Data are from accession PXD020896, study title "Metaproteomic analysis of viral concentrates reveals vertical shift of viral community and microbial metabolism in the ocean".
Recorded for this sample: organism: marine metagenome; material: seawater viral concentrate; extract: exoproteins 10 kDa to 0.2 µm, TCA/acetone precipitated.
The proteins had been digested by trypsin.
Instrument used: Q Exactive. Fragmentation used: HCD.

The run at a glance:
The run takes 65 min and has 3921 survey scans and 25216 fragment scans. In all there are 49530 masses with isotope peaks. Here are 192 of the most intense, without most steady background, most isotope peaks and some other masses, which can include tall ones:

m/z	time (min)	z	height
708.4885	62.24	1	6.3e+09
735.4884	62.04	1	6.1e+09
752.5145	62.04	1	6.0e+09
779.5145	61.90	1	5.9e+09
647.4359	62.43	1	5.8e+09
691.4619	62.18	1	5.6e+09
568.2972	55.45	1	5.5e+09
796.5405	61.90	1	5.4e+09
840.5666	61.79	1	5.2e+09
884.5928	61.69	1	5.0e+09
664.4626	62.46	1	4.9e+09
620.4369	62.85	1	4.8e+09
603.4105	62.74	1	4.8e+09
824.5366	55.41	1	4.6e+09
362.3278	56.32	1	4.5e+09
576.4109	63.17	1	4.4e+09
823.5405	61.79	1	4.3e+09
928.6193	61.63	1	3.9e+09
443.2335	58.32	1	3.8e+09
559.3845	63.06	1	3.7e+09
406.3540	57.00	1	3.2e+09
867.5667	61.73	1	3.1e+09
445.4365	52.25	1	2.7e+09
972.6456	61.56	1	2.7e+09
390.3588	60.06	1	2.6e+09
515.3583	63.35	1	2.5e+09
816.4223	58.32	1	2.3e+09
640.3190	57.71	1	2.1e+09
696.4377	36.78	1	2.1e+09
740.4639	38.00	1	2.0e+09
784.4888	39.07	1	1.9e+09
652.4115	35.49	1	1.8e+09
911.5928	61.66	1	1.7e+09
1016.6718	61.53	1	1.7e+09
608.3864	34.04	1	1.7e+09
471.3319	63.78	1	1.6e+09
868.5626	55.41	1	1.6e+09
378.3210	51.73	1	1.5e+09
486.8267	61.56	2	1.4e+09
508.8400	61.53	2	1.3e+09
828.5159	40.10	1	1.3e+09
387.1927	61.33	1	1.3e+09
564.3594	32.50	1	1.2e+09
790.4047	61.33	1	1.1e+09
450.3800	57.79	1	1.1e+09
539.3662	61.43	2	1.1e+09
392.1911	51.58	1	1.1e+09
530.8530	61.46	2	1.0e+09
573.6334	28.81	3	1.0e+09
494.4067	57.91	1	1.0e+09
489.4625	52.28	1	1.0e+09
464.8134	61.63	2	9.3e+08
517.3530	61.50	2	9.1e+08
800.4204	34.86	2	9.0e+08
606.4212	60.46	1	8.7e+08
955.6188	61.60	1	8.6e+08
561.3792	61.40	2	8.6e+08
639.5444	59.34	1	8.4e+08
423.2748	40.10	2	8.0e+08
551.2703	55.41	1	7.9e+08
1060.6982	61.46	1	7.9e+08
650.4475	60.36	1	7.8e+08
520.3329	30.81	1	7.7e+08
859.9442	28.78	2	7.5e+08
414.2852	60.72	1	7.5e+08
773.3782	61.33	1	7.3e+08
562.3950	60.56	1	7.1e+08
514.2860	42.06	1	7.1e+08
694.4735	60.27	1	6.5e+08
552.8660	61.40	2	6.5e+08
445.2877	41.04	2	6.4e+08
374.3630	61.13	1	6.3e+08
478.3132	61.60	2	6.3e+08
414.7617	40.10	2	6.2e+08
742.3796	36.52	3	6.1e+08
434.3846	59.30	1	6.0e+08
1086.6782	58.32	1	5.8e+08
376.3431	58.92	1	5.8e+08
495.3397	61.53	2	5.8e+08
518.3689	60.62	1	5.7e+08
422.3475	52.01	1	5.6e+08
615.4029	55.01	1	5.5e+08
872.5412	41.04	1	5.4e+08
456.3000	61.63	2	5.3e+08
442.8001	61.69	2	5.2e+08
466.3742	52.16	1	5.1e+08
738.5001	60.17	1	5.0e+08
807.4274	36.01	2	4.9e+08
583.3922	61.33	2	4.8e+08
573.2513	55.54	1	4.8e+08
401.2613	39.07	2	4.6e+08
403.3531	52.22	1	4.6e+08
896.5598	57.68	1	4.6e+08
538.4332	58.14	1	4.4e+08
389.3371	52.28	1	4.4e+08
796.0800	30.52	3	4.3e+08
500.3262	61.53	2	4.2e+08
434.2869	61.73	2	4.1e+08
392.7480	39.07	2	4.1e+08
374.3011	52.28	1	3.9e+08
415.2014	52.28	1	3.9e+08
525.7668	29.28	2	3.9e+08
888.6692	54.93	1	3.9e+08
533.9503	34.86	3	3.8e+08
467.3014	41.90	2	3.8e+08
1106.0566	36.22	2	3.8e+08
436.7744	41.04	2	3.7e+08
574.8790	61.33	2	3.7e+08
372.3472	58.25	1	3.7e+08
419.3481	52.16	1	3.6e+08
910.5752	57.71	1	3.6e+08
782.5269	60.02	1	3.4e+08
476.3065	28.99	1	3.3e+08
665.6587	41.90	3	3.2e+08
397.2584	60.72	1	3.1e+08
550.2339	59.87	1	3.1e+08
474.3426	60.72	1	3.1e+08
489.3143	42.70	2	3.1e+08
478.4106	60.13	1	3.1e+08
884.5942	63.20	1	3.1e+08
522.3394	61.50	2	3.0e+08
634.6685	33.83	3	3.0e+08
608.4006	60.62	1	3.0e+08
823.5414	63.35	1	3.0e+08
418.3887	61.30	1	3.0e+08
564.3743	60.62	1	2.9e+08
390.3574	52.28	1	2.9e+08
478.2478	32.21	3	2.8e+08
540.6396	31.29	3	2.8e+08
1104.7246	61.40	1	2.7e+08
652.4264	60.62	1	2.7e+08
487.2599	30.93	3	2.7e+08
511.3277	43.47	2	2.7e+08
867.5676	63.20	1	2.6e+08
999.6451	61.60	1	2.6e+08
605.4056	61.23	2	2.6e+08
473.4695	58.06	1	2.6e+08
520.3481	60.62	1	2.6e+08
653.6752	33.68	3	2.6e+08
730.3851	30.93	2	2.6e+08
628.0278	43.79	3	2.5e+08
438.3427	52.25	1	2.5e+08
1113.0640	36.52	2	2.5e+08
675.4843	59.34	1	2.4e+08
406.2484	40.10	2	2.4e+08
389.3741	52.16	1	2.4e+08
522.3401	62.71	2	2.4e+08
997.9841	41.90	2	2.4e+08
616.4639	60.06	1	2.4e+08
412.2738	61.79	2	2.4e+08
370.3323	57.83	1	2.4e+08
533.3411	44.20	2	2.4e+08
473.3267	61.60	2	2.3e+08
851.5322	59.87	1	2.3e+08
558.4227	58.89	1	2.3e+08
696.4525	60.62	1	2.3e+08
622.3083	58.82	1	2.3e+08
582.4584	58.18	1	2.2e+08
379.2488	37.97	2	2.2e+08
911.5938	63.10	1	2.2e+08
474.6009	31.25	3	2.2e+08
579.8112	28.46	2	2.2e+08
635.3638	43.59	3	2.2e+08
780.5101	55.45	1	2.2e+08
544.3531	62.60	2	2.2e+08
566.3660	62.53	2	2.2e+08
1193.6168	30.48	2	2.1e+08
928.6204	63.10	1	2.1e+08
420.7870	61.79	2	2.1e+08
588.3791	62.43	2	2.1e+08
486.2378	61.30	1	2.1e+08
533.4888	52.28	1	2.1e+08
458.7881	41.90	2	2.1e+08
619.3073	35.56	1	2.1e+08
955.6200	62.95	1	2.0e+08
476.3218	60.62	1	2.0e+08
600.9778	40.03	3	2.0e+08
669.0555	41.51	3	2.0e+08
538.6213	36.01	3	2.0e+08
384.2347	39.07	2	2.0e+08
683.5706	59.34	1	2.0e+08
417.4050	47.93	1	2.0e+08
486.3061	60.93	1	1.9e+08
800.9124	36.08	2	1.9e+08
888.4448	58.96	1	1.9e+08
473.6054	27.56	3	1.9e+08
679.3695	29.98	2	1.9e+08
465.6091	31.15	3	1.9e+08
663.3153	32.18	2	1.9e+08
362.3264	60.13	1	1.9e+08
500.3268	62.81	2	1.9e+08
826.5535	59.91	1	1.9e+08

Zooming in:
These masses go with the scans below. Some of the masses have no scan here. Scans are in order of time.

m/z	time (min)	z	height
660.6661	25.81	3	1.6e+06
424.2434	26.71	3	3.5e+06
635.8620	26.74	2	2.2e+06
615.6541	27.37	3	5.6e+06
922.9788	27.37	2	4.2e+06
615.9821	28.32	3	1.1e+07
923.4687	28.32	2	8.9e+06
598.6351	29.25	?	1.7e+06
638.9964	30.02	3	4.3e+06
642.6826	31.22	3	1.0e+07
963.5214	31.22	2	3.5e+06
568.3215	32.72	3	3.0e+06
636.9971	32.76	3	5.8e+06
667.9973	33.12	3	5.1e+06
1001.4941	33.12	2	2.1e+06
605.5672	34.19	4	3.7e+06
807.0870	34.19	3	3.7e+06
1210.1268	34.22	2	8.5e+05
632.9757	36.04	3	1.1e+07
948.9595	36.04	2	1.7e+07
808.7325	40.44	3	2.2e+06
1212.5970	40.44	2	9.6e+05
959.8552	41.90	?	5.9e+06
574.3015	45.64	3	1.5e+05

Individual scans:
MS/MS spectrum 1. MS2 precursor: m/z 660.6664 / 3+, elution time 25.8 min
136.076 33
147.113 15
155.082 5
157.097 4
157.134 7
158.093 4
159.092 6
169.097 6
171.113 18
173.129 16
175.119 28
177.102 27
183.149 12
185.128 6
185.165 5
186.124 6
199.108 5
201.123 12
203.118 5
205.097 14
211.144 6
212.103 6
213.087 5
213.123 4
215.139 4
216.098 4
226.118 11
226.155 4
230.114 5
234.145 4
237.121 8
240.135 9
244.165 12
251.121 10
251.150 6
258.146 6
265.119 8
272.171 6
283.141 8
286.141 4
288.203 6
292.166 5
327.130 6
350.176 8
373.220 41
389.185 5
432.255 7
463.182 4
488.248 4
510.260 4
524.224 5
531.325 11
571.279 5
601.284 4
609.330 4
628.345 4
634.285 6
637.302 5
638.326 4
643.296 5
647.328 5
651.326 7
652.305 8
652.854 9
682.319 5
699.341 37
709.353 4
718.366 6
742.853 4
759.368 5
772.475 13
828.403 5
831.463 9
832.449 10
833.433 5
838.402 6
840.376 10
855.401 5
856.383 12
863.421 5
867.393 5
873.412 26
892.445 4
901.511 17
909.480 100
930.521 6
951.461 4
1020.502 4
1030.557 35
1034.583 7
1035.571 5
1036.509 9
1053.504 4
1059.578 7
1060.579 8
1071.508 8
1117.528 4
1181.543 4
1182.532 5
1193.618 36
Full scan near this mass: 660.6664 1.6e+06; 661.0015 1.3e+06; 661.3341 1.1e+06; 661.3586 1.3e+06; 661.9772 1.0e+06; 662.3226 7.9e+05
Labelled peaks:
* 175.12 = y1 +R
* 373.22 = y3 +PT
* 488.25 = y4 +D
* 699.34 = y6 +PN
* 350.18 = y6²⁺
* 909.48 = y8 +PL
* 205.10 = b2 +GF
* 463.18 = b4 +EE
* 759.37 = b7 +KPA
* 873.41 = b8 +N
* 1071.51 = b10 +PT
* 158.09 = y1-NH3
* 682.32 = y6-NH3
* 892.45 = y8-NH3
* 638.33 = y12-NH3²⁺
* 855.40 = b8-H2O
* 856.38 = b8-NH3
* 1053.50 = b10-H2O
* 177.10 = a2
* 283.14 = int. PAN
* 327.13 = int. PND
Top candidate: GFEEKPANPTPLPNDPTR
P(correct): 0.99

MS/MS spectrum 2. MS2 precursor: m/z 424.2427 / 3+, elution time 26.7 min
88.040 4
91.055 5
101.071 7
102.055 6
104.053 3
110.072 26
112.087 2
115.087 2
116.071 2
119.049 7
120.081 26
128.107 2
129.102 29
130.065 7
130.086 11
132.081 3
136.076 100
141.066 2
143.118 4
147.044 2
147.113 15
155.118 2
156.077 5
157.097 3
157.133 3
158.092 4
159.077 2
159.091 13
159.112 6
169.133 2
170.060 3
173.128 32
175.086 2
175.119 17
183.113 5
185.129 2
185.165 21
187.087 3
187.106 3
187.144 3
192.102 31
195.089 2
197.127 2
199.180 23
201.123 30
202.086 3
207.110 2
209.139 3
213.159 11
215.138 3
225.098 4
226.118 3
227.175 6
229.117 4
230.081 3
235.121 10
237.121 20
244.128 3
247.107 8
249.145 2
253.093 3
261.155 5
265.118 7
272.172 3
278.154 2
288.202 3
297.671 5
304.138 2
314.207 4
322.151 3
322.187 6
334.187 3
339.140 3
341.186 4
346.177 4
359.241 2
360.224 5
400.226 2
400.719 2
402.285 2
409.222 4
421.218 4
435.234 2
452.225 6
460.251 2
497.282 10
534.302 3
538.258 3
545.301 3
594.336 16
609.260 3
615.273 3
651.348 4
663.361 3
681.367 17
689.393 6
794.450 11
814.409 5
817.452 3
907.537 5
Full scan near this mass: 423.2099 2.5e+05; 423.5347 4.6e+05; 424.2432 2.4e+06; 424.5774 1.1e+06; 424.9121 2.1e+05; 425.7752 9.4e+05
Labelled peaks:
* 147.11 = y1 +K
* 261.16 = y2 +N
* 360.22 = y3 +V
* 497.28 = y4 +H
* 249.15 = y4²⁺
* 594.34 = y5 +P
* 297.67 = y5²⁺
* 681.37 = y6 +S
* 341.19 = y6²⁺
* 794.45 = y7 +I
* 907.54 = y8 +L
* 265.12 = b2 +YT
* 129.10 = y1-H2O
* 130.09 = y1-NH3
* 244.13 = y2-NH3
* 663.36 = y6-H2O
* 247.11 = b2-H2O
* 346.18 = b3-H2O
* 237.12 = a2
* 304.14 = int. SPH-H2O
* 314.21 = int. TVL
* 322.15 = int. SPH
* 334.19 = int. PHV
* 421.22 = int. SPHV
* 435.23 = int. ISPH
* 110.07 = immonium H
* 136.08 = immonium Y
Top candidate: YTVLISPHVNK
P(correct): 0.99

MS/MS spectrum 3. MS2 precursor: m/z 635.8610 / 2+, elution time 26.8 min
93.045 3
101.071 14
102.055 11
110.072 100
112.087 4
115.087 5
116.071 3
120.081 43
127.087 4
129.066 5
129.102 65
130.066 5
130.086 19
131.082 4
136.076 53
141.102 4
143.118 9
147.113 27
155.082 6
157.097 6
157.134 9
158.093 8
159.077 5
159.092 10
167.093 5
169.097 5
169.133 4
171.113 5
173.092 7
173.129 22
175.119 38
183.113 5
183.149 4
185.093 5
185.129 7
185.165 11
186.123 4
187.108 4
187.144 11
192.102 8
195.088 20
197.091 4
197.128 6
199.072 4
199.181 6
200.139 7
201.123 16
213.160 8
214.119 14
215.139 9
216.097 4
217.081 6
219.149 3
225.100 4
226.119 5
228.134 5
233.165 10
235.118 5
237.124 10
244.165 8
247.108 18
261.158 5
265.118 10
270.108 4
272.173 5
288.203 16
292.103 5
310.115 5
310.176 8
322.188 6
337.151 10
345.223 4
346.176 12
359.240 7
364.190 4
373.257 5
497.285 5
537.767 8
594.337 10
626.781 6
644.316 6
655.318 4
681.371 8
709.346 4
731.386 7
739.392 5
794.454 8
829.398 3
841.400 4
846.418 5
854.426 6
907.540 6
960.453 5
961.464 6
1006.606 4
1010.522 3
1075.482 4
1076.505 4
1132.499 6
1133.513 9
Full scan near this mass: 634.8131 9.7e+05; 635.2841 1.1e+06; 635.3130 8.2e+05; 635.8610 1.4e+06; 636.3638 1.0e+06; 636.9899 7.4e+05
The same neutral mass as scan 2, in a different charge state and at about the same time. Recurring here: scan 2's b2, y1, y2, y4, y5, y6, y7 and y8.
Labelled peaks:
* 147.11 = y1 +K
* 261.16 = y2 +N
* 497.29 = y4 +HV
* 594.34 = y5 +P
* 681.37 = y6 +S
* 794.45 = y7 +I
* 907.54 = y8 +L
* 1006.61 = y9 +V
* 265.12 = b2 +YT
* 364.19 = b3 +V
* 129.10 = y1-H2O
* 130.09 = y1-NH3
* 247.11 = b2-H2O
* 346.18 = b3-H2O
* 237.12 = a2
* 110.07 = immonium H
* 136.08 = immonium Y
Top candidate: YTVLISPHVNK
P(correct): 0.99

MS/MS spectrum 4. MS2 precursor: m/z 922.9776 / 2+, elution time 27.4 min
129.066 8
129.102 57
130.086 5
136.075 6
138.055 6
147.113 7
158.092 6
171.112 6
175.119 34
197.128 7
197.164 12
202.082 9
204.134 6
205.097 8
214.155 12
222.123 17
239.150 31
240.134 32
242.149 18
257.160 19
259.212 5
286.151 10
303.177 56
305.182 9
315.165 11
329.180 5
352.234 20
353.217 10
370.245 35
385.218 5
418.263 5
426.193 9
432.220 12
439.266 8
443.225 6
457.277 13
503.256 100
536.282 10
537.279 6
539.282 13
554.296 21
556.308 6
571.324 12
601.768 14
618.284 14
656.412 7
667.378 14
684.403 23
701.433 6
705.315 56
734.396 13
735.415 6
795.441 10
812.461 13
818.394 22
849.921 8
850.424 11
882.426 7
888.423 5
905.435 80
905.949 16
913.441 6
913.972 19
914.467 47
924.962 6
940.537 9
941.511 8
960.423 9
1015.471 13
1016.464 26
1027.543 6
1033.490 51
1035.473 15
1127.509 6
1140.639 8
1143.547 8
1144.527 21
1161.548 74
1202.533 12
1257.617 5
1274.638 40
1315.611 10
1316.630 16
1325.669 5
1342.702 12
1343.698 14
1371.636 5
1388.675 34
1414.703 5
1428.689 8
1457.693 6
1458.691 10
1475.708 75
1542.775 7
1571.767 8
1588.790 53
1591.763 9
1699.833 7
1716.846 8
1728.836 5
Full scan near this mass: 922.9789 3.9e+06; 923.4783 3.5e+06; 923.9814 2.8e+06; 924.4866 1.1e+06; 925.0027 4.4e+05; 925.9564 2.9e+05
Labelled peaks:
* 175.12 = y1 +R
* 303.18 = y2 +Q
* 432.22 = y3 +E
* 503.26 = y4 +A
* 618.28 = y5 +D
* 705.32 = y6 +S
* 818.39 = y7 +I
* 905.44 = y8 +S
* 1033.49 = y9 +Q
* 1161.55 = y10 +Q
* 1274.64 = y11 +L
* 1388.68 = y12 +N
* 1475.71 = y13 +S
* 1588.79 = y14 +I
* 1716.85 = y15 +Q
* 257.16 = b2 +KQ
* 370.25 = b3 +I
* 457.28 = b4 +S
* 571.32 = b5 +N
* 684.40 = b6 +L
* 812.46 = b7 +Q
* 1027.54 = b9 +QS
* 1140.64 = b10 +I
* 1342.70 = b12 +SD
* 1542.78 = b14 +AE
* 158.09 = y1-NH3
* 286.15 = y2-NH3
* 1015.47 = y9-H2O
* 1016.46 = y9-NH3
* 1143.55 = y10-H2O
* 1144.53 = y10-NH3
* 1257.62 = y11-NH3
* 1371.64 = y12-NH3
* 1457.69 = y13-H2O
* 1458.69 = y13-NH3
* 1571.77 = y14-NH3
* 1699.83 = y15-NH3
* 849.92 = y15-H2O²⁺
* 239.15 = b2-H2O
* 240.13 = b2-NH3
* 352.23 = b3-H2O
* 353.22 = b3-NH3
* 439.27 = b4-H2O
* 554.30 = b5-NH3
* 667.38 = b6-NH3
* 795.44 = b7-NH3
* 1325.67 = b12-NH3
* 656.41 = a6
* 913.97 = p-H2O²⁺
* 914.47 = p-NH3²⁺
* 202.08 = int. SN
* 214.16 = int. QI-CO
* 242.15 = int. QI
* 315.17 = int. ISN
* 329.18 = int. QIS
* 443.23 = int. QISN
* 850.42 = y15-H2O²⁺ 13C
* 1343.70 = b12 13C
Top candidate: KQISNLQQSISDAEQR
P(correct): 0.99

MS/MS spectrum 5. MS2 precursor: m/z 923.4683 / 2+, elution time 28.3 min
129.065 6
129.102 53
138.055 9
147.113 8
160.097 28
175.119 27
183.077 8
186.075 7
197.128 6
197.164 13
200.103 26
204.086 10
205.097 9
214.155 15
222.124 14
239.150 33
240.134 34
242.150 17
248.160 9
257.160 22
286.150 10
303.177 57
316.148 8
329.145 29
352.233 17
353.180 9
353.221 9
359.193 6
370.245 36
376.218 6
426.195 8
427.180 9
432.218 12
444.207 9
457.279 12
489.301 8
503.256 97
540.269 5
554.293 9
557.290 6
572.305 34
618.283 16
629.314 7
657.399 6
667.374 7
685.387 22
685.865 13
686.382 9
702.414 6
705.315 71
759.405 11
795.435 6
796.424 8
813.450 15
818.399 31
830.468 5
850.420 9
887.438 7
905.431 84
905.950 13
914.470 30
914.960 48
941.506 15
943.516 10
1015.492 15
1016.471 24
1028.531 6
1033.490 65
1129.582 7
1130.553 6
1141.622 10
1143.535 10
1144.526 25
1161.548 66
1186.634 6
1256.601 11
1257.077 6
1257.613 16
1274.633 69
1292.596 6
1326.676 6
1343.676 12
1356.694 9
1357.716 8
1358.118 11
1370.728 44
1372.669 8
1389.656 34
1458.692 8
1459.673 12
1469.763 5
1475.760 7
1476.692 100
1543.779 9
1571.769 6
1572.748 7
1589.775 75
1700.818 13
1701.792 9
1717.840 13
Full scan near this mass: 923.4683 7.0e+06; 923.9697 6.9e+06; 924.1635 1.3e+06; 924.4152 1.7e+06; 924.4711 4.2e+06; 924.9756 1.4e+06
Compared with scan 4, this peptide measures about 0.98 Da heavier. Shared peaks include that scan's y4, y5, y6, y7, y8, y9, y10 and y11. Shifted by that mass: that scan's b5 to 572.31, b6 to 685.39, b7 to 813.45, b9 to 1028.53, b10 to 1141.62.
Labelled peaks:
* 175.12 = y1 +R
* 303.18 = y2 +Q
* 432.22 = y3 +E
* 503.26 = y4 +A
* 618.28 = y5 +D
* 705.32 = y6 +S
* 818.40 = y7 +I
* 905.43 = y8 +S
* 1033.49 = y9 +Q
* 1161.55 = y10 +Q
* 1274.63 = y11 +L
* 1389.66 = y12 +N[+0.9840]
* 1476.69 = y13 +S
* 1589.78 = y14 +I
* 1717.84 = y15 +Q
* 257.16 = b2 +KQ
* 370.25 = b3 +I
* 457.28 = b4 +S
* 572.31 = b5 +N[+0.9840]
* 685.39 = b6 +L
* 813.45 = b7 +Q
* 941.51 = b8 +Q
* 1028.53 = b9 +S
* 1141.62 = b10 +I
* 1343.68 = b12 +SD
* 286.15 = y2-NH3
* 1016.47 = y9-NH3
* 1143.54 = y10-H2O
* 1144.53 = y10-NH3
* 1257.61 = y11-NH3
* 1458.69 = y13-H2O
* 1459.67 = y13-NH3
* 1571.77 = y14-H2O
* 1572.75 = y14-NH3
* 1700.82 = y15-NH3
* 850.42 = y15-H2O²⁺
* 239.15 = b2-H2O
* 240.13 = b2-NH3
* 352.23 = b3-H2O
* 353.22 = b3-NH3
* 554.29 = b5-H2O
* 667.37 = b6-H2O
* 795.44 = b7-H2O
* 796.42 = b7-NH3
* 914.47 = p-H2O²⁺
* 914.96 = p-NH3²⁺
* 214.16 = int. QI-CO
* 242.15 = int. QI
* 316.15 = int. ISN[+0.9840]
* 329.15 = int. AEQ
* 444.21 = int. QISN[+0.9840]
Top candidate: KQISN[+0.9840]LQQSISDAEQR
P(correct): 0.99

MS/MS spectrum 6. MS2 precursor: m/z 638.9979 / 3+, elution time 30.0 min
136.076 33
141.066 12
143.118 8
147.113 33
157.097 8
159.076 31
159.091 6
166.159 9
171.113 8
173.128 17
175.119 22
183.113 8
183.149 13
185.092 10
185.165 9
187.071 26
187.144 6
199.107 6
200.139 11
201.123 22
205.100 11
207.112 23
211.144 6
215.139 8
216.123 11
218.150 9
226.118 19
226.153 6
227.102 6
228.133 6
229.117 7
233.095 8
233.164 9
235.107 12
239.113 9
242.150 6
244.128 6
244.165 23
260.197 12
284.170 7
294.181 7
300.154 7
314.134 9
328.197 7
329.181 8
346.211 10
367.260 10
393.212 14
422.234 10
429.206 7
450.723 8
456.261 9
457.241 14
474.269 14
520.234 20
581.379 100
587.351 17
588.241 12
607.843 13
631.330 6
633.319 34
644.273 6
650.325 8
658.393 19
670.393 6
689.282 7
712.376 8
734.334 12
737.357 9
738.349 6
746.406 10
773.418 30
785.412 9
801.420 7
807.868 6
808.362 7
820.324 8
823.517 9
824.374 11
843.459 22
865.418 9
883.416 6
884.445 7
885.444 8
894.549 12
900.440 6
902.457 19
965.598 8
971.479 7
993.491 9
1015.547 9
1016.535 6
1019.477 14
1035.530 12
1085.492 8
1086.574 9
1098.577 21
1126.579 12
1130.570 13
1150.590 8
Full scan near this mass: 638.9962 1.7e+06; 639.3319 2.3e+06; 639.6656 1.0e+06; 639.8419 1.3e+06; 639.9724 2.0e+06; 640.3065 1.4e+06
Labelled peaks:
* 147.11 = y1 +K
* 218.15 = y2 +A
* 346.21 = y3 +Q
* 474.27 = y4 +Q
* 587.35 = y5 +L
* 294.18 = y5²⁺
* 658.39 = y6 +A
* 773.42 = y7 +D
* 902.46 = y8 +E
* 1015.55 = y9 +L
* 1130.57 = y10 +D
* 187.07 = b2 +DA
* 429.21 = b4 +KN
* 670.39 = b6 +KL
* 785.41 = b7 +N[+0.9840]
* 393.21 = b7²⁺
* 900.44 = b8 +D
* 450.72 = b8²⁺
* 200.14 = y2-H2O
* 201.12 = y2-NH3
* 328.20 = y3-H2O
* 329.18 = y3-NH3
* 457.24 = y4-NH3
* 884.45 = y8-H2O
* 885.44 = y8-NH3
* 883.42 = b8-NH3
* 159.08 = a2
* 633.32 = p-NH3³⁺
* 300.15 = int. DAL
Top candidate: DAKNKLN[+0.9840]DLEDALQQAK
P(correct): 0.80
Close rivals: DAKN[+0.9840]KLNDLEDALQQAK 0.05; other 0.15
The fragments leave the site open.

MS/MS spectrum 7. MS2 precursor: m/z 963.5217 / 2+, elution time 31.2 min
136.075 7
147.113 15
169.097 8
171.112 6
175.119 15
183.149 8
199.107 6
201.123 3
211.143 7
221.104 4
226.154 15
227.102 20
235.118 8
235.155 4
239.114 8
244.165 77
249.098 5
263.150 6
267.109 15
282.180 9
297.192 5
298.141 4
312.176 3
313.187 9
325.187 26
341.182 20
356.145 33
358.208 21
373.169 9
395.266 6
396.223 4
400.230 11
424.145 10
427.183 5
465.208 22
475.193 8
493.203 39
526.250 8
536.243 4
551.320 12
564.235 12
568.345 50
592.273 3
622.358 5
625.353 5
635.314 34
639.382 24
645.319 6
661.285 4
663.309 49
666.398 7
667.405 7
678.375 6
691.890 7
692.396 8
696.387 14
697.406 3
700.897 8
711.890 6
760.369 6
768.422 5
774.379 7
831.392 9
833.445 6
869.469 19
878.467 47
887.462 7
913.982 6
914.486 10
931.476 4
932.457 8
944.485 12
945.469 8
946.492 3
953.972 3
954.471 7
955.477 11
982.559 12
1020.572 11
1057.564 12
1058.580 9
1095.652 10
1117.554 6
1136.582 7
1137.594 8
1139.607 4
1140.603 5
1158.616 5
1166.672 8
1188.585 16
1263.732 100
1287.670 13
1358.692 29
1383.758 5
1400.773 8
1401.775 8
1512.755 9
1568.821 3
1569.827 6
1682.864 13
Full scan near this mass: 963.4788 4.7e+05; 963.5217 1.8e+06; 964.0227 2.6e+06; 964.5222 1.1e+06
Labelled peaks:
* 147.11 = y1 +K
* 244.17 = y2 +P
* 358.21 = y3 +N
* 568.35 = y5 +PL
* 639.38 = y6 +A
* 768.42 = y7 +E
* 869.47 = y8 +T
* 982.56 = y9 +L
* 1095.65 = y10 +L
* 1166.67 = y11 +A
* 1263.73 = y12 +P
* 1400.77 = y13 +H
* 700.90 = y13²⁺
* 878.47 = y16²⁺ +PEE
* 913.98 = y17²⁺ +A
* 171.11 = b2 +VA
* 526.25 = b5 +PEE
* 663.31 = b6 +H
* 760.37 = b7 +P
* 831.39 = b8 +A
* 944.49 = b9 +L
* 1057.56 = b10 +L
* 1158.62 = b11 +T
* 1287.67 = b12 +E
* 1358.69 = b13 +A
* 1568.82 = b15 +PL
* 1682.86 = b16 +N
* 226.15 = y2-H2O
* 341.18 = y3-NH3
* 551.32 = y5-NH3
* 622.36 = y6-NH3
* 1383.76 = y13-NH3
* 691.89 = y13-H2O²⁺
* 692.40 = y13-NH3²⁺
* 1140.60 = b11-H2O
* 635.31 = a6
* 169.10 = int. AP
* 183.15 = int. PL-CO
* 199.11 = int. PE-CO
* 211.14 = int. PL
* 227.10 = int. PE
* 235.12 = int. HP
* 239.11 = int. EH-CO
* 249.10 = int. EH-H2O
* 267.11 = int. EH
* 282.18 = int. PAL
* 298.14 = int. APE
* 325.19 = int. PLN
* 356.15 = int. PEE
* 395.27 = int. PALL
* 396.22 = int. APLN
* 427.18 = int. APEE
* 493.20 = int. PEEH
* 625.35 = int. PALLTE
* 914.49 = y17²⁺ 13C
* 1401.78 = y13 13C
Top candidate: VAPEEHPALLTEAPLNPK
P(correct): 0.99

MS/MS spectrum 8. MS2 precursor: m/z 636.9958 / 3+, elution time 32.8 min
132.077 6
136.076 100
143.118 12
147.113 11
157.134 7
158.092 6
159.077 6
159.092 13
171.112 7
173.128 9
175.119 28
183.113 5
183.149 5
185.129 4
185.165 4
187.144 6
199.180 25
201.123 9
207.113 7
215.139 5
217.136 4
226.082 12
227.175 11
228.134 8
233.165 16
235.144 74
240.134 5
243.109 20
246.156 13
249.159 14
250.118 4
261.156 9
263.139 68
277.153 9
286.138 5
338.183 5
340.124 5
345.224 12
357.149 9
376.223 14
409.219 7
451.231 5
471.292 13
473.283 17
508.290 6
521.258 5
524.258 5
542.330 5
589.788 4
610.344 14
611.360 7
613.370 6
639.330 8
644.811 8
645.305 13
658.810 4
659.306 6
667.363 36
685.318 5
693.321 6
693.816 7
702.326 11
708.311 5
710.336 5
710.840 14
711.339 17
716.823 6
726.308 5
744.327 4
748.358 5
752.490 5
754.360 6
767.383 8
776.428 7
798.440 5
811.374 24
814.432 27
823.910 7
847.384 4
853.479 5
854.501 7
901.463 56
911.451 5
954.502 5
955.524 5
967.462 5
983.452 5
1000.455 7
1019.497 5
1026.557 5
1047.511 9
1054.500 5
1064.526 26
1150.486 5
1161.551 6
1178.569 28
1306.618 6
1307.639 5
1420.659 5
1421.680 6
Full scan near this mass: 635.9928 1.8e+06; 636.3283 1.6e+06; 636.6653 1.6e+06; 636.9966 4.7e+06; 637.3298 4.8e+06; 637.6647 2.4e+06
Labelled peaks:
* 175.12 = y1 +R
* 246.16 = y2 +A
* 345.22 = y3 +V
* 473.28 = y4 +Q
* 610.34 = y5 +H
* 667.36 = y6 +G
* 814.43 = y7 +F
* 901.46 = y8 +S
* 451.23 = y8²⁺
* 1064.53 = y9 +Y
* 1178.57 = y10 +N
* 589.79 = y10²⁺
* 1306.62 = y11 +Q
* 1420.66 = y12 +N
* 710.84 = y12²⁺
* 767.38 = y13²⁺ +I
* 263.14 = b2 +VY
* 376.22 = b3 +L
* 158.09 = y1-NH3
* 524.26 = y9-NH3²⁺
* 1161.55 = y10-NH3
* 644.81 = y11-H2O²⁺
* 645.31 = y11-NH3²⁺
* 702.33 = y12-NH3²⁺
* 471.29 = b4-H2O
* 710.34 = b12-NH3²⁺
* 235.14 = a2
* 143.12 = int. VA-CO
* 171.11 = int. VA
* 199.18 = int. LI-CO
* 227.18 = int. LI
* 228.13 = int. IN
* 243.11 = int. NQ
* 249.16 = int. YL-CO
* 277.15 = int. YL
* 357.15 = int. NQN
* 136.08 = immonium Y
* 711.34 = y12²⁺ 13C
Top candidate: VYLINQNYSFGHQVAR
P(correct): 0.99

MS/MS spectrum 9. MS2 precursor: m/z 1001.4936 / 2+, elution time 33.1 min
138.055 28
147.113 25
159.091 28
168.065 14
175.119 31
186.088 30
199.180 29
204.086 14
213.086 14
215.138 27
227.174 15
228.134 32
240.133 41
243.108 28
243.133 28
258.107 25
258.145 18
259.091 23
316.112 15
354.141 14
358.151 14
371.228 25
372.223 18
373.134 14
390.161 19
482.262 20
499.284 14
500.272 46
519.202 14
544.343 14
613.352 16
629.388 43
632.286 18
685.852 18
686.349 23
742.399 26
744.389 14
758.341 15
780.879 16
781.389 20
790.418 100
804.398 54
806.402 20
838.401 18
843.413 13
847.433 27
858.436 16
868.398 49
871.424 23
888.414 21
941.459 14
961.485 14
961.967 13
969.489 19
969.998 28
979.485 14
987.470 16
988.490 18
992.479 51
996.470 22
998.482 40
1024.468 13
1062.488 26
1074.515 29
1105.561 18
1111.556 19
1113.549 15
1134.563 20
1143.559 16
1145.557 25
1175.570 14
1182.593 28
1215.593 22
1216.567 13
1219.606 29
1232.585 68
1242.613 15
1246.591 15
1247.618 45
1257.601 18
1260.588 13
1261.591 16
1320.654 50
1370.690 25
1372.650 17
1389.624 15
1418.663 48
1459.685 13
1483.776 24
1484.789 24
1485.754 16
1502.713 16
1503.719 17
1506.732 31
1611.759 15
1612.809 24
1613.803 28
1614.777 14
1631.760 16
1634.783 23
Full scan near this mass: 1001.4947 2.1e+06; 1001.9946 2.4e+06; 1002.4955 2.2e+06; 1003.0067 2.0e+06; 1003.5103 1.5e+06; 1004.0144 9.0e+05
Labelled peaks:
* 390.16 = y4
* 519.20 = y5 +E
* 632.29 = y6 +L
* 996.47 = y9 +HNL
* 1260.59 = y11 +TY
* 1389.62 = y12 +E
* 1502.71 = y13 +I
* 1631.76 = y14 +E
* 243.13 = b2 +LE
* 371.23 = b3 +K
* 500.27 = b4 +E
* 613.35 = b5 +I
* 742.40 = b6 +E
* 1143.56 = b9 +TYH
* 1257.60 = b10 +N
* 1370.69 = b11 +L
* 685.85 = b11²⁺
* 1483.78 = b12 +L
* 1612.81 = b13 +E
* 258.11 = y2-H2O
* 259.09 = y2-NH3
* 316.11 = y3-NH3
* 373.13 = y4-NH3
* 871.42 = y15-H2O²⁺
* 482.26 = b4-H2O
* 988.49 = b8-H2O
* 215.14 = a2
* 992.48 = p-H2O²⁺
* 243.11 = int. GGQ
* 686.35 = b11²⁺ 13C
* 1261.59 = y11 13C
* 1484.79 = b12 13C
* 1503.72 = y13 13C
* 1613.80 = b13 13C
Top candidate: LEKEIETYHNLLEGGQE
P(correct): 0.99

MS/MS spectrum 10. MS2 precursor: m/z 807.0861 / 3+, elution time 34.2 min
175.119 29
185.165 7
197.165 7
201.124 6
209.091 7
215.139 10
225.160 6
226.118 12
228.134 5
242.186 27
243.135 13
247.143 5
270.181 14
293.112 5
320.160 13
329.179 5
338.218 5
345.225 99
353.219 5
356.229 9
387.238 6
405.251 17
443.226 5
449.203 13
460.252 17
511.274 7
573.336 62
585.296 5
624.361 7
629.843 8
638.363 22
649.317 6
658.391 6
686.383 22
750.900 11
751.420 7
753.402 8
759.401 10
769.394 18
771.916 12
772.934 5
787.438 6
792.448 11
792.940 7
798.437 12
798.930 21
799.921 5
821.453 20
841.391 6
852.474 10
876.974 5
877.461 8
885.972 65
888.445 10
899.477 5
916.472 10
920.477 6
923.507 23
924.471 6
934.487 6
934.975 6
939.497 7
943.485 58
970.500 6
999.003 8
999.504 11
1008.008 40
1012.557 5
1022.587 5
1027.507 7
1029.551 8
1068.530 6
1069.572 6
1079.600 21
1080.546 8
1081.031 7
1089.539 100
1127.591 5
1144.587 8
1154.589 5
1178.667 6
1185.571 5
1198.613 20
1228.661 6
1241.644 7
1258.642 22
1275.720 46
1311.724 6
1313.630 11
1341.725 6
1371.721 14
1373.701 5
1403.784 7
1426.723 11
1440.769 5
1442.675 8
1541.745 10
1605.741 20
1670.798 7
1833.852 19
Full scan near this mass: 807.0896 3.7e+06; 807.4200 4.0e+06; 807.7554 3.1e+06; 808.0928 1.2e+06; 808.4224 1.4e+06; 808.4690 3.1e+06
Labelled peaks:
* 175.12 = y1 +R
* 345.23 = y3 +GL
* 460.25 = y4 +N[+0.9840]
* 573.34 = y5 +I
* 759.40 = y7 +AD
* 888.45 = y8 +E
* 771.92 = y14²⁺
* 821.45 = y15²⁺ +V
* 885.97 = y16²⁺ +E
* 943.49 = y17²⁺ +N[+0.9840]
* 1008.01 = y18²⁺ +E
* 1089.54 = y19²⁺ +Y
* 769.39 = y20³⁺ +K
* 242.19 = b2 +LK
* 405.25 = b3 +Y
* 649.32 = b5 +EN[+0.9840]
* 443.23 = y4-NH3
* 1185.57 = y11-NH3
* 876.97 = y16-H2O²⁺
* 877.46 = y16-NH3²⁺
* 934.49 = y17-H2O²⁺
* 934.98 = y17-NH3²⁺
* 999.00 = y18-H2O²⁺
* 1081.03 = y19-NH3²⁺
* 1144.59 = y20-H2O²⁺
* 225.16 = b2-NH3
* 387.24 = b3-H2O
* 293.11 = int. YE
* 999.50 = y18-H2O²⁺ 13C
Top candidate: LKYEN[+0.9840]EVALRQSVEADIN[+0.9840]GLR
P(correct): 0.99

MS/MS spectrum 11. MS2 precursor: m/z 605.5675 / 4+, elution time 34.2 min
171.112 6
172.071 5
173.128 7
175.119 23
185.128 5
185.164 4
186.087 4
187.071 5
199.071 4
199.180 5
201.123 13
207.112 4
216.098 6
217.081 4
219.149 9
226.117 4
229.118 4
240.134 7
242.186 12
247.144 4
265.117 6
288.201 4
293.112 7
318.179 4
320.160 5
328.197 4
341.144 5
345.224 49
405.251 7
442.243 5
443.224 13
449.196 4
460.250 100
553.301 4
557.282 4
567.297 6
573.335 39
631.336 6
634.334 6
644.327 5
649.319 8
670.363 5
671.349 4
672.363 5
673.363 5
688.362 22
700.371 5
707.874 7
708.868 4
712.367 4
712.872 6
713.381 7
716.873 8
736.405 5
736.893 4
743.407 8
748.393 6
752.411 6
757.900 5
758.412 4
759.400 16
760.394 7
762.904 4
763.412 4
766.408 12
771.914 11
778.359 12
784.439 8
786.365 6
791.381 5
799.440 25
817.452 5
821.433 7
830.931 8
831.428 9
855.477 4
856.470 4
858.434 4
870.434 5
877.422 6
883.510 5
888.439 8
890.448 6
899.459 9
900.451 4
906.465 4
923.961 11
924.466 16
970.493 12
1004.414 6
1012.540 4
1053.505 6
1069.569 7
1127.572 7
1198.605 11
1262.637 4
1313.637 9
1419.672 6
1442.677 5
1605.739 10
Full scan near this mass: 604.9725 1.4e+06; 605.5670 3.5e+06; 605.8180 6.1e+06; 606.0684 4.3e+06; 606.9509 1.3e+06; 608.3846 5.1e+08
Same neutral mass as scan 10, at another charge and at about the same time. The peaks in common include scan 10's b5, y1, y3, y4, y5, y7, y8 and y14²⁺.
Labelled peaks:
* 175.12 = y1 +R
* 288.20 = y2 +L
* 345.22 = y3 +G
* 460.25 = y4 +N[+0.9840]
* 573.34 = y5 +I
* 688.36 = y6 +D
* 759.40 = y7 +A
* 888.44 = y8 +E
* 771.91 = y14²⁺
* 242.19 = b2 +LK
* 405.25 = b3 +Y
* 649.32 = b5 +EN[+0.9840]
* 778.36 = b6 +E
* 877.42 = b7 +V
* 673.36 = b11²⁺
* 716.87 = b12²⁺ +S
* 766.41 = b13²⁺ +V
* 830.93 = b14²⁺ +E
* 923.96 = b16²⁺ +AD
* 328.20 = y3-NH3
* 442.24 = y4-H2O
* 443.22 = y4-NH3
* 870.43 = y8-H2O
* 762.90 = y14-H2O²⁺
* 707.87 = b12-H2O²⁺
* 757.90 = b13-NH3²⁺
* 171.11 = int. VA
* 185.13 = int. AL
* 187.07 = int. AD
* 201.12 = int. EV-CO
* 216.10 = int. QS
* 229.12 = int. EV
* 265.12 = int. YE-CO
* 293.11 = int. YE
* 763.41 = y14-H2O²⁺ 13C
* 831.43 = b14²⁺ 13C
* 924.47 = b16²⁺ 13C
Top candidate: LKYEN[+0.9840]EVALRQSVEADIN[+0.9840]GLR
P(correct): 0.98

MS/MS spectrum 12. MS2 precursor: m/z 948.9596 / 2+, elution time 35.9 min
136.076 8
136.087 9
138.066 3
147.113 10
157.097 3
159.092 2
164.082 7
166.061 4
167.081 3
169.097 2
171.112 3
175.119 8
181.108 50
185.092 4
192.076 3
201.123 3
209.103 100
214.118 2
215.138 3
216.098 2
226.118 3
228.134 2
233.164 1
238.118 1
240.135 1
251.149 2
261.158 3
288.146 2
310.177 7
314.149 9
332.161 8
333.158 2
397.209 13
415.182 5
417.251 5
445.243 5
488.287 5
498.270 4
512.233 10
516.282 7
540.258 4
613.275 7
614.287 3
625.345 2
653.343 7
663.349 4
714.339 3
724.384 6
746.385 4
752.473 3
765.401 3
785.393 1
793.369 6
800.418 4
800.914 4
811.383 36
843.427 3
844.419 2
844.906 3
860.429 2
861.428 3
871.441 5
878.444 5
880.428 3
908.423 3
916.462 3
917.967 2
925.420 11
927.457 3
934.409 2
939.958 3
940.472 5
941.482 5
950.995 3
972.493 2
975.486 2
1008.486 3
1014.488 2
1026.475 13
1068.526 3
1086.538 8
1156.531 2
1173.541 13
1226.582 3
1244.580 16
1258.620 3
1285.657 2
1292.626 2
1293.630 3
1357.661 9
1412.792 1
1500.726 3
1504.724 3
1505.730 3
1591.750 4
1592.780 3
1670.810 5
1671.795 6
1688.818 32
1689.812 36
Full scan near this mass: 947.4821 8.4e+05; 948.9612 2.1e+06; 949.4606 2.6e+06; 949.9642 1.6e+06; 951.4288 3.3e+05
Labelled peaks:
* 147.11 = y1 +K
* 310.18 = y2 +Y
* 397.21 = y3 +S
* 512.23 = y4 +N[+0.9840]
* 613.28 = y5 +T
* 714.34 = y6 +T
* 811.38 = y7 +P
* 925.42 = y8 +N
* 1026.48 = y9 +T
* 1173.54 = y10 +F
* 1244.58 = y11 +A
* 1357.66 = y12 +L
* 1504.72 = y13 +F
* 1591.75 = y14 +S
* 1688.82 = y15 +P
* 844.91 = y15²⁺
* 880.43 = y16²⁺ +A
* 209.10 = b2 +HA
* 540.26 = b5 +PSF
* 653.34 = b6 +L
* 724.38 = b7 +A
* 871.44 = b8 +F
* 972.49 = b9 +T
* 1086.54 = b10 +N
* 1500.73 = b14
* 793.37 = y7-H2O
* 1156.53 = y10-NH3
* 1226.58 = y11-H2O
* 614.29 = y11-NH3²⁺
* 1670.81 = y15-H2O
* 1671.80 = y15-NH3
* 288.15 = b3-H2O
* 1068.53 = b10-H2O
* 181.11 = a2
* 625.35 = a6
* 939.96 = p-H2O²⁺
* 157.10 = int. PS-CO
* 167.08 = int. PS-H2O
* 169.10 = int. AP
* 185.09 = int. PS
* 216.10 = int. TN
* 233.16 = int. FL-CO
* 261.16 = int. FL
* 314.15 = int. PSF-H2O
* 332.16 = int. PSF
* 415.18 = int. PTTN[+0.9840]
* 445.24 = int. PSFL
* 516.28 = int. PSFLA
* 663.35 = int. PSFLAF
* 136.08 = immonium Y
* 1505.73 = y13 13C
* 1689.81 = y15 13C
Top candidate: HAPSFLAFTNPTTN[+0.9840]SYK
P(correct): 0.99

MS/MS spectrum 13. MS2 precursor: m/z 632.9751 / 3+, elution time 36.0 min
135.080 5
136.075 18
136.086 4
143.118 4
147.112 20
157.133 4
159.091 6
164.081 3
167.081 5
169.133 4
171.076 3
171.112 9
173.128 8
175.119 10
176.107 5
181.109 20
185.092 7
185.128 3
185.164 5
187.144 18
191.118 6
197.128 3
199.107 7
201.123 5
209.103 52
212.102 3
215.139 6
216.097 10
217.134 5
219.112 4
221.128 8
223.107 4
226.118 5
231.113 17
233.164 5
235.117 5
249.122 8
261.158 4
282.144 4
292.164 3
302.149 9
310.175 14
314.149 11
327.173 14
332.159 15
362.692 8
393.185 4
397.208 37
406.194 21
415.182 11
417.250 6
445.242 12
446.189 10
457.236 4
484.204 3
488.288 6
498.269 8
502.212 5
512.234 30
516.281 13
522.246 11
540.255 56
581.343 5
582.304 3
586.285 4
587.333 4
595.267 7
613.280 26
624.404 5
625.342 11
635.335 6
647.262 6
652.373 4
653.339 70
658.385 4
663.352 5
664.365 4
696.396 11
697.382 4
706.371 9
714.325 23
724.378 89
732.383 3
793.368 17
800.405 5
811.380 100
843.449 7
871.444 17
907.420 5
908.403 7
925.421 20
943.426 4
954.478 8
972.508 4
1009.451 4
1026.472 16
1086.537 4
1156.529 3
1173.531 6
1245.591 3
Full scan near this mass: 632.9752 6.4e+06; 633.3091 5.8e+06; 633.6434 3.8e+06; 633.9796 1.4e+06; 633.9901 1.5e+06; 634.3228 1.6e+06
Same neutral mass as scan 12, at another charge and at about the same time. Recurring here: scan 12's y3, y4, y5, y6, y7, y8, y9 and y10.
Labelled peaks:
* 147.11 = y1 +K
* 310.18 = y2 +Y
* 397.21 = y3 +S
* 199.11 = y3²⁺
* 512.23 = y4 +N[+0.9840]
* 613.28 = y5 +T
* 714.33 = y6 +T
* 811.38 = y7 +P
* 406.19 = y7²⁺
* 925.42 = y8 +N
* 1026.47 = y9 +T
* 1173.53 = y10 +F
* 209.10 = b2 +HA
* 393.19 = b4 +PS
* 540.26 = b5 +F
* 653.34 = b6 +L
* 327.17 = b6²⁺
* 724.38 = b7 +A
* 362.69 = b7²⁺
* 871.44 = b8 +F
* 1086.54 = b10 +TN
* 292.16 = y2-H2O
* 595.27 = y5-H2O
* 793.37 = y7-H2O
* 907.42 = y8-H2O
* 908.40 = y8-NH3
* 1009.45 = y9-NH3
* 522.25 = b5-H2O
* 635.34 = b6-H2O
* 706.37 = b7-H2O
* 954.48 = b9-H2O
* 181.11 = a2
* 625.34 = a6
* 843.45 = a8
* 157.13 = int. LA-CO
* 167.08 = int. PS-H2O
* 185.09 = int. PS
* 185.13 = int. LA
* 191.12 = int. AF-CO
* 212.10 = int. NP
* 216.10 = int. TN
* 219.11 = int. AF
* 221.13 = int. FT-CO
* 231.11 = int. FT-H2O
* 233.16 = int. FL-CO
* 249.12 = int. FT
* 261.16 = int. FL
* 314.15 = int. PSF-H2O
* 332.16 = int. PSF
* 415.18 = int. PTTN[+0.9840]
* 445.24 = int. PSFL
* 502.21 = int. PTTN[+0.9840]S
* 516.28 = int. PSFLA
* 663.35 = int. PSFLAF
* 136.08 = immonium Y
Top candidate: HAPSFLAFTNPTTN[+0.9840]SYK
P(correct): 0.99

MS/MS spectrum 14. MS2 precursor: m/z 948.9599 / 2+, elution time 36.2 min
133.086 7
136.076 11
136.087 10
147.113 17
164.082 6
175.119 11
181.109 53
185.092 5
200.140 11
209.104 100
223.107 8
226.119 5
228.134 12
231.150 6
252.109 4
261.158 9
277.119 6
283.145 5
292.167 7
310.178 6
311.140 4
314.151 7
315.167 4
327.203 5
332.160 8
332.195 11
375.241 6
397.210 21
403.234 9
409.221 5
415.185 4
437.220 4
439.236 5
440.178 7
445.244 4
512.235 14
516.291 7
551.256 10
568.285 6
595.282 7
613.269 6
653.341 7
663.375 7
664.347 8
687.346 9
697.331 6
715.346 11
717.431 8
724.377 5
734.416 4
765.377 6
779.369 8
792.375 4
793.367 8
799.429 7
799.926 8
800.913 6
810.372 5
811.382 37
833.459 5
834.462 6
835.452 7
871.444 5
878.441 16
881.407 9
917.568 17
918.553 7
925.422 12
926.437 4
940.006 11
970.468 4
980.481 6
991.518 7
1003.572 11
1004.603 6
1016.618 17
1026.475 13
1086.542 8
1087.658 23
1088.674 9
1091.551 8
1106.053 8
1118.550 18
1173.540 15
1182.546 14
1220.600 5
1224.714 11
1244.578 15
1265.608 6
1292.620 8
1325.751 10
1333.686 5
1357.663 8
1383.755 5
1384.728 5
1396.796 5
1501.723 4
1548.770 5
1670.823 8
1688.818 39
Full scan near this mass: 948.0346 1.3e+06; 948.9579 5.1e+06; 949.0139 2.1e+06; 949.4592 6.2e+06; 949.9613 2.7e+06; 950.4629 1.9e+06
The same precursor as scan 12 and at about the same time. The peaks in common include that scan's y4, y7, y8, y9, y10, y11, y12 and y15.
Labelled peaks:
* 147.11 = y1 +K
* 310.18 = y2 +Y
* 397.21 = y3 +S
* 512.24 = y4 +N[+0.9840]
* 811.38 = y7 +PTT
* 925.42 = y8 +N
* 1026.48 = y9 +T
* 1173.54 = y10 +F
* 1244.58 = y11 +A
* 1357.66 = y12 +L
* 1688.82 = y15 +PSF
* 209.10 = b2 +HA
* 653.34 = b6
* 724.38 = b7 +A
* 871.44 = b8 +F
* 1086.54 = b10 +TN
* 292.17 = y2-H2O
* 793.37 = y7-H2O
* 181.11 = a2
* 185.09 = int. PS
* 261.16 = int. FL
* 314.15 = int. PSF-H2O
* 332.16 = int. PSF
* 332.20 = int. FLA
* 415.19 = int. PTTN[+0.9840]
* 445.24 = int. PSFL
* 136.08 = immonium Y
Top candidate: HAPSFLAFTNPTTN[+0.9840]SYK
P(correct): 0.98

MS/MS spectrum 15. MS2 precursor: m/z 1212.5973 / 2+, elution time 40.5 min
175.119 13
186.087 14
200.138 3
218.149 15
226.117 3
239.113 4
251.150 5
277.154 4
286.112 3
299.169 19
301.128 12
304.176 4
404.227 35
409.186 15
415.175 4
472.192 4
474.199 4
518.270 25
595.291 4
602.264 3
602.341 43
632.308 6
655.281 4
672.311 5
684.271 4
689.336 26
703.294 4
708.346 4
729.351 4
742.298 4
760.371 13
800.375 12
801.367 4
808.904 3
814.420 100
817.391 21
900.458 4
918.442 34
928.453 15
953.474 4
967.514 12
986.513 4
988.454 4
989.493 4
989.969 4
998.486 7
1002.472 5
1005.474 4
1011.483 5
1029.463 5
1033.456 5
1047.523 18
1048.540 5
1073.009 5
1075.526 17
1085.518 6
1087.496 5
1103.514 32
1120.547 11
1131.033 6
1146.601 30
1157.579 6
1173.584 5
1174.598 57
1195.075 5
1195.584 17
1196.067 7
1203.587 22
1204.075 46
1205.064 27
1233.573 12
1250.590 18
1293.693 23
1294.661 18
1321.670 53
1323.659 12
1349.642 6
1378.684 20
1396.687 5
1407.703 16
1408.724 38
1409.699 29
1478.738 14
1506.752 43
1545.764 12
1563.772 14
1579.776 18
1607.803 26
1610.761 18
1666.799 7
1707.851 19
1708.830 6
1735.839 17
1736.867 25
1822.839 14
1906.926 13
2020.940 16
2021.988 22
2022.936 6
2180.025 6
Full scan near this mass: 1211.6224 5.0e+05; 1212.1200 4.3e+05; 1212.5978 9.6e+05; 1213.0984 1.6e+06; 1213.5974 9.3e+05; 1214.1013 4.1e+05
Labelled peaks:
* 218.15 = y2 +AK
* 404.23 = y3 +W
* 518.27 = y4 +N
* 632.31 = y5 +N
* 689.34 = y6 +G
* 760.37 = y7 +A
* 817.39 = y8 +G
* 918.44 = y9 +T
* 1103.51 = y11 +GQ
* 1250.59 = y12 +F
* 1349.64 = y13 +V
* 1610.76 = y15 +NF
* 1822.84 = y17 +PD
* 989.97 = y18²⁺ +R
* 186.09 = b2 +GQ
* 299.17 = b3 +L
* 602.34 = b5 +FR
* 814.42 = b7 +PD
* 928.45 = b8 +N
* 1075.53 = b9 +F
* 1174.60 = b10 +V
* 1321.67 = b11 +F
* 1378.68 = b12 +G
* 1506.75 = b13 +Q
* 1607.80 = b14 +T
* 1735.84 = b16 +GA
* 1906.93 = b18 +GN
* 2020.94 = b19 +N
* 200.14 = y2-H2O
* 672.31 = y6-NH3
* 800.38 = y8-NH3
* 1029.46 = y10-NH3
* 1085.52 = y11-H2O
* 1233.57 = y12-NH3
* 1478.74 = y14-H2O
* 1157.58 = b10-NH3
* 1002.47 = b19-NH3²⁺
* 1131.03 = b21-NH3²⁺
* 1146.60 = a10
* 1707.85 = a16
* 1203.59 = p-H2O²⁺
* 1204.08 = p-NH3²⁺
* 286.11 = int. GNN
* 301.13 = int. NW
* 304.18 = int. FR
* 472.19 = int. GNNW
* 474.20 = int. PDNF
Top candidate: GQLFRPDNFVFGQTGAGNNWAK
P(correct): 0.99

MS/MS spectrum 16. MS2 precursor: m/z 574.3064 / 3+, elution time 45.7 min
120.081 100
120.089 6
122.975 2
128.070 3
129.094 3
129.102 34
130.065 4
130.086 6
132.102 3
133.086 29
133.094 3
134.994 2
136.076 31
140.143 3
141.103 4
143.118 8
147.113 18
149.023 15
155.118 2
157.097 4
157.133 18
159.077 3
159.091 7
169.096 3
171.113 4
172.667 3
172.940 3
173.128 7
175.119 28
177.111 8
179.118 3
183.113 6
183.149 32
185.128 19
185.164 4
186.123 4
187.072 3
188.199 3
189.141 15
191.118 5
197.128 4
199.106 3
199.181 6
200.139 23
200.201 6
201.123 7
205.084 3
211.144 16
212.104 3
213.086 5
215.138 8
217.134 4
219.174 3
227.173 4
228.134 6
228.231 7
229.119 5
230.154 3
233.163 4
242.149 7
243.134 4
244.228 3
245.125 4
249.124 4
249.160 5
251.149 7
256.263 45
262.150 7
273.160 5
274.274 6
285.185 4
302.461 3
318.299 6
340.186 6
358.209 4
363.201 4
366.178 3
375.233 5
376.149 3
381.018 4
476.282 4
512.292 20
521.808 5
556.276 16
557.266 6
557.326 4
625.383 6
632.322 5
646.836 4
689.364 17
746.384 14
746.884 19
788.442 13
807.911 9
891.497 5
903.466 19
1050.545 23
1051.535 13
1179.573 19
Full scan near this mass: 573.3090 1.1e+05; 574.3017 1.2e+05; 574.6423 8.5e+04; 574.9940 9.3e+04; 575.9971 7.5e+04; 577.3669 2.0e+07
Labelled peaks:
* 175.12 = y1 +R
* 262.15 = y2 +S
* 375.23 = y3 +L
* 512.29 = y4 +H
* 625.38 = y5 +I
* 788.44 = y6 +Y
* 903.47 = y7 +D
* 1050.55 = y8 +F
* 1179.57 = y9 +E
* 646.84 = y10²⁺ +L
* 185.13 = b2 +LA
* 245.13 = y2-NH3
* 358.21 = y3-NH3
* 179.12 = y3-H2O²⁺
* 157.13 = a2
* 340.19 = int. PLE
* 120.08 = immonium F
* 136.08 = immonium Y
Top candidate: LAFPLEFDYIHLSR
P(correct): 0.99

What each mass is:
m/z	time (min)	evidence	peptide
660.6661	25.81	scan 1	GFEEKPANPTPLPNDPTR
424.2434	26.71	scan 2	YTVLISPHVNK
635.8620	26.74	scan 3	YTVLISPHVNK
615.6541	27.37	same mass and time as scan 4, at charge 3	KQISNLQQSISDAEQR
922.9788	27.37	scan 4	KQISNLQQSISDAEQR
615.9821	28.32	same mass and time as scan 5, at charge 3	KQISN[+0.9840]LQQSISDAEQR
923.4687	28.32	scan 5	KQISN[+0.9840]LQQSISDAEQR
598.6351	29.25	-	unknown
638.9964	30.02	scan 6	DAKNKLN[+0.9840]DLEDALQQAK (site uncertain)
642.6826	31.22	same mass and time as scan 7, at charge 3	VAPEEHPALLTEAPLNPK
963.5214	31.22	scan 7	VAPEEHPALLTEAPLNPK
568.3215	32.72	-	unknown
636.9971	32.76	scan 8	VYLINQNYSFGHQVAR
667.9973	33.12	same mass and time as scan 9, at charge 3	LEKEIETYHNLLEGGQE
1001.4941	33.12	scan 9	LEKEIETYHNLLEGGQE
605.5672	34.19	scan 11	LKYEN[+0.9840]EVALRQSVEADIN[+0.9840]GLR
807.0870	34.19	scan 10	LKYEN[+0.9840]EVALRQSVEADIN[+0.9840]GLR
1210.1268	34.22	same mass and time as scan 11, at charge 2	LKYEN[+0.9840]EVALRQSVEADIN[+0.9840]GLR
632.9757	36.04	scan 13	HAPSFLAFTNPTTN[+0.9840]SYK
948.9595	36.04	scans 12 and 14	HAPSFLAFTNPTTN[+0.9840]SYK
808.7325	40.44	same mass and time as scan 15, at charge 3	GQLFRPDNFVFGQTGAGNNWAK
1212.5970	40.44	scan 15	GQLFRPDNFVFGQTGAGNNWAK
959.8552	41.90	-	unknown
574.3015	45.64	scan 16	LAFPLEFDYIHLSR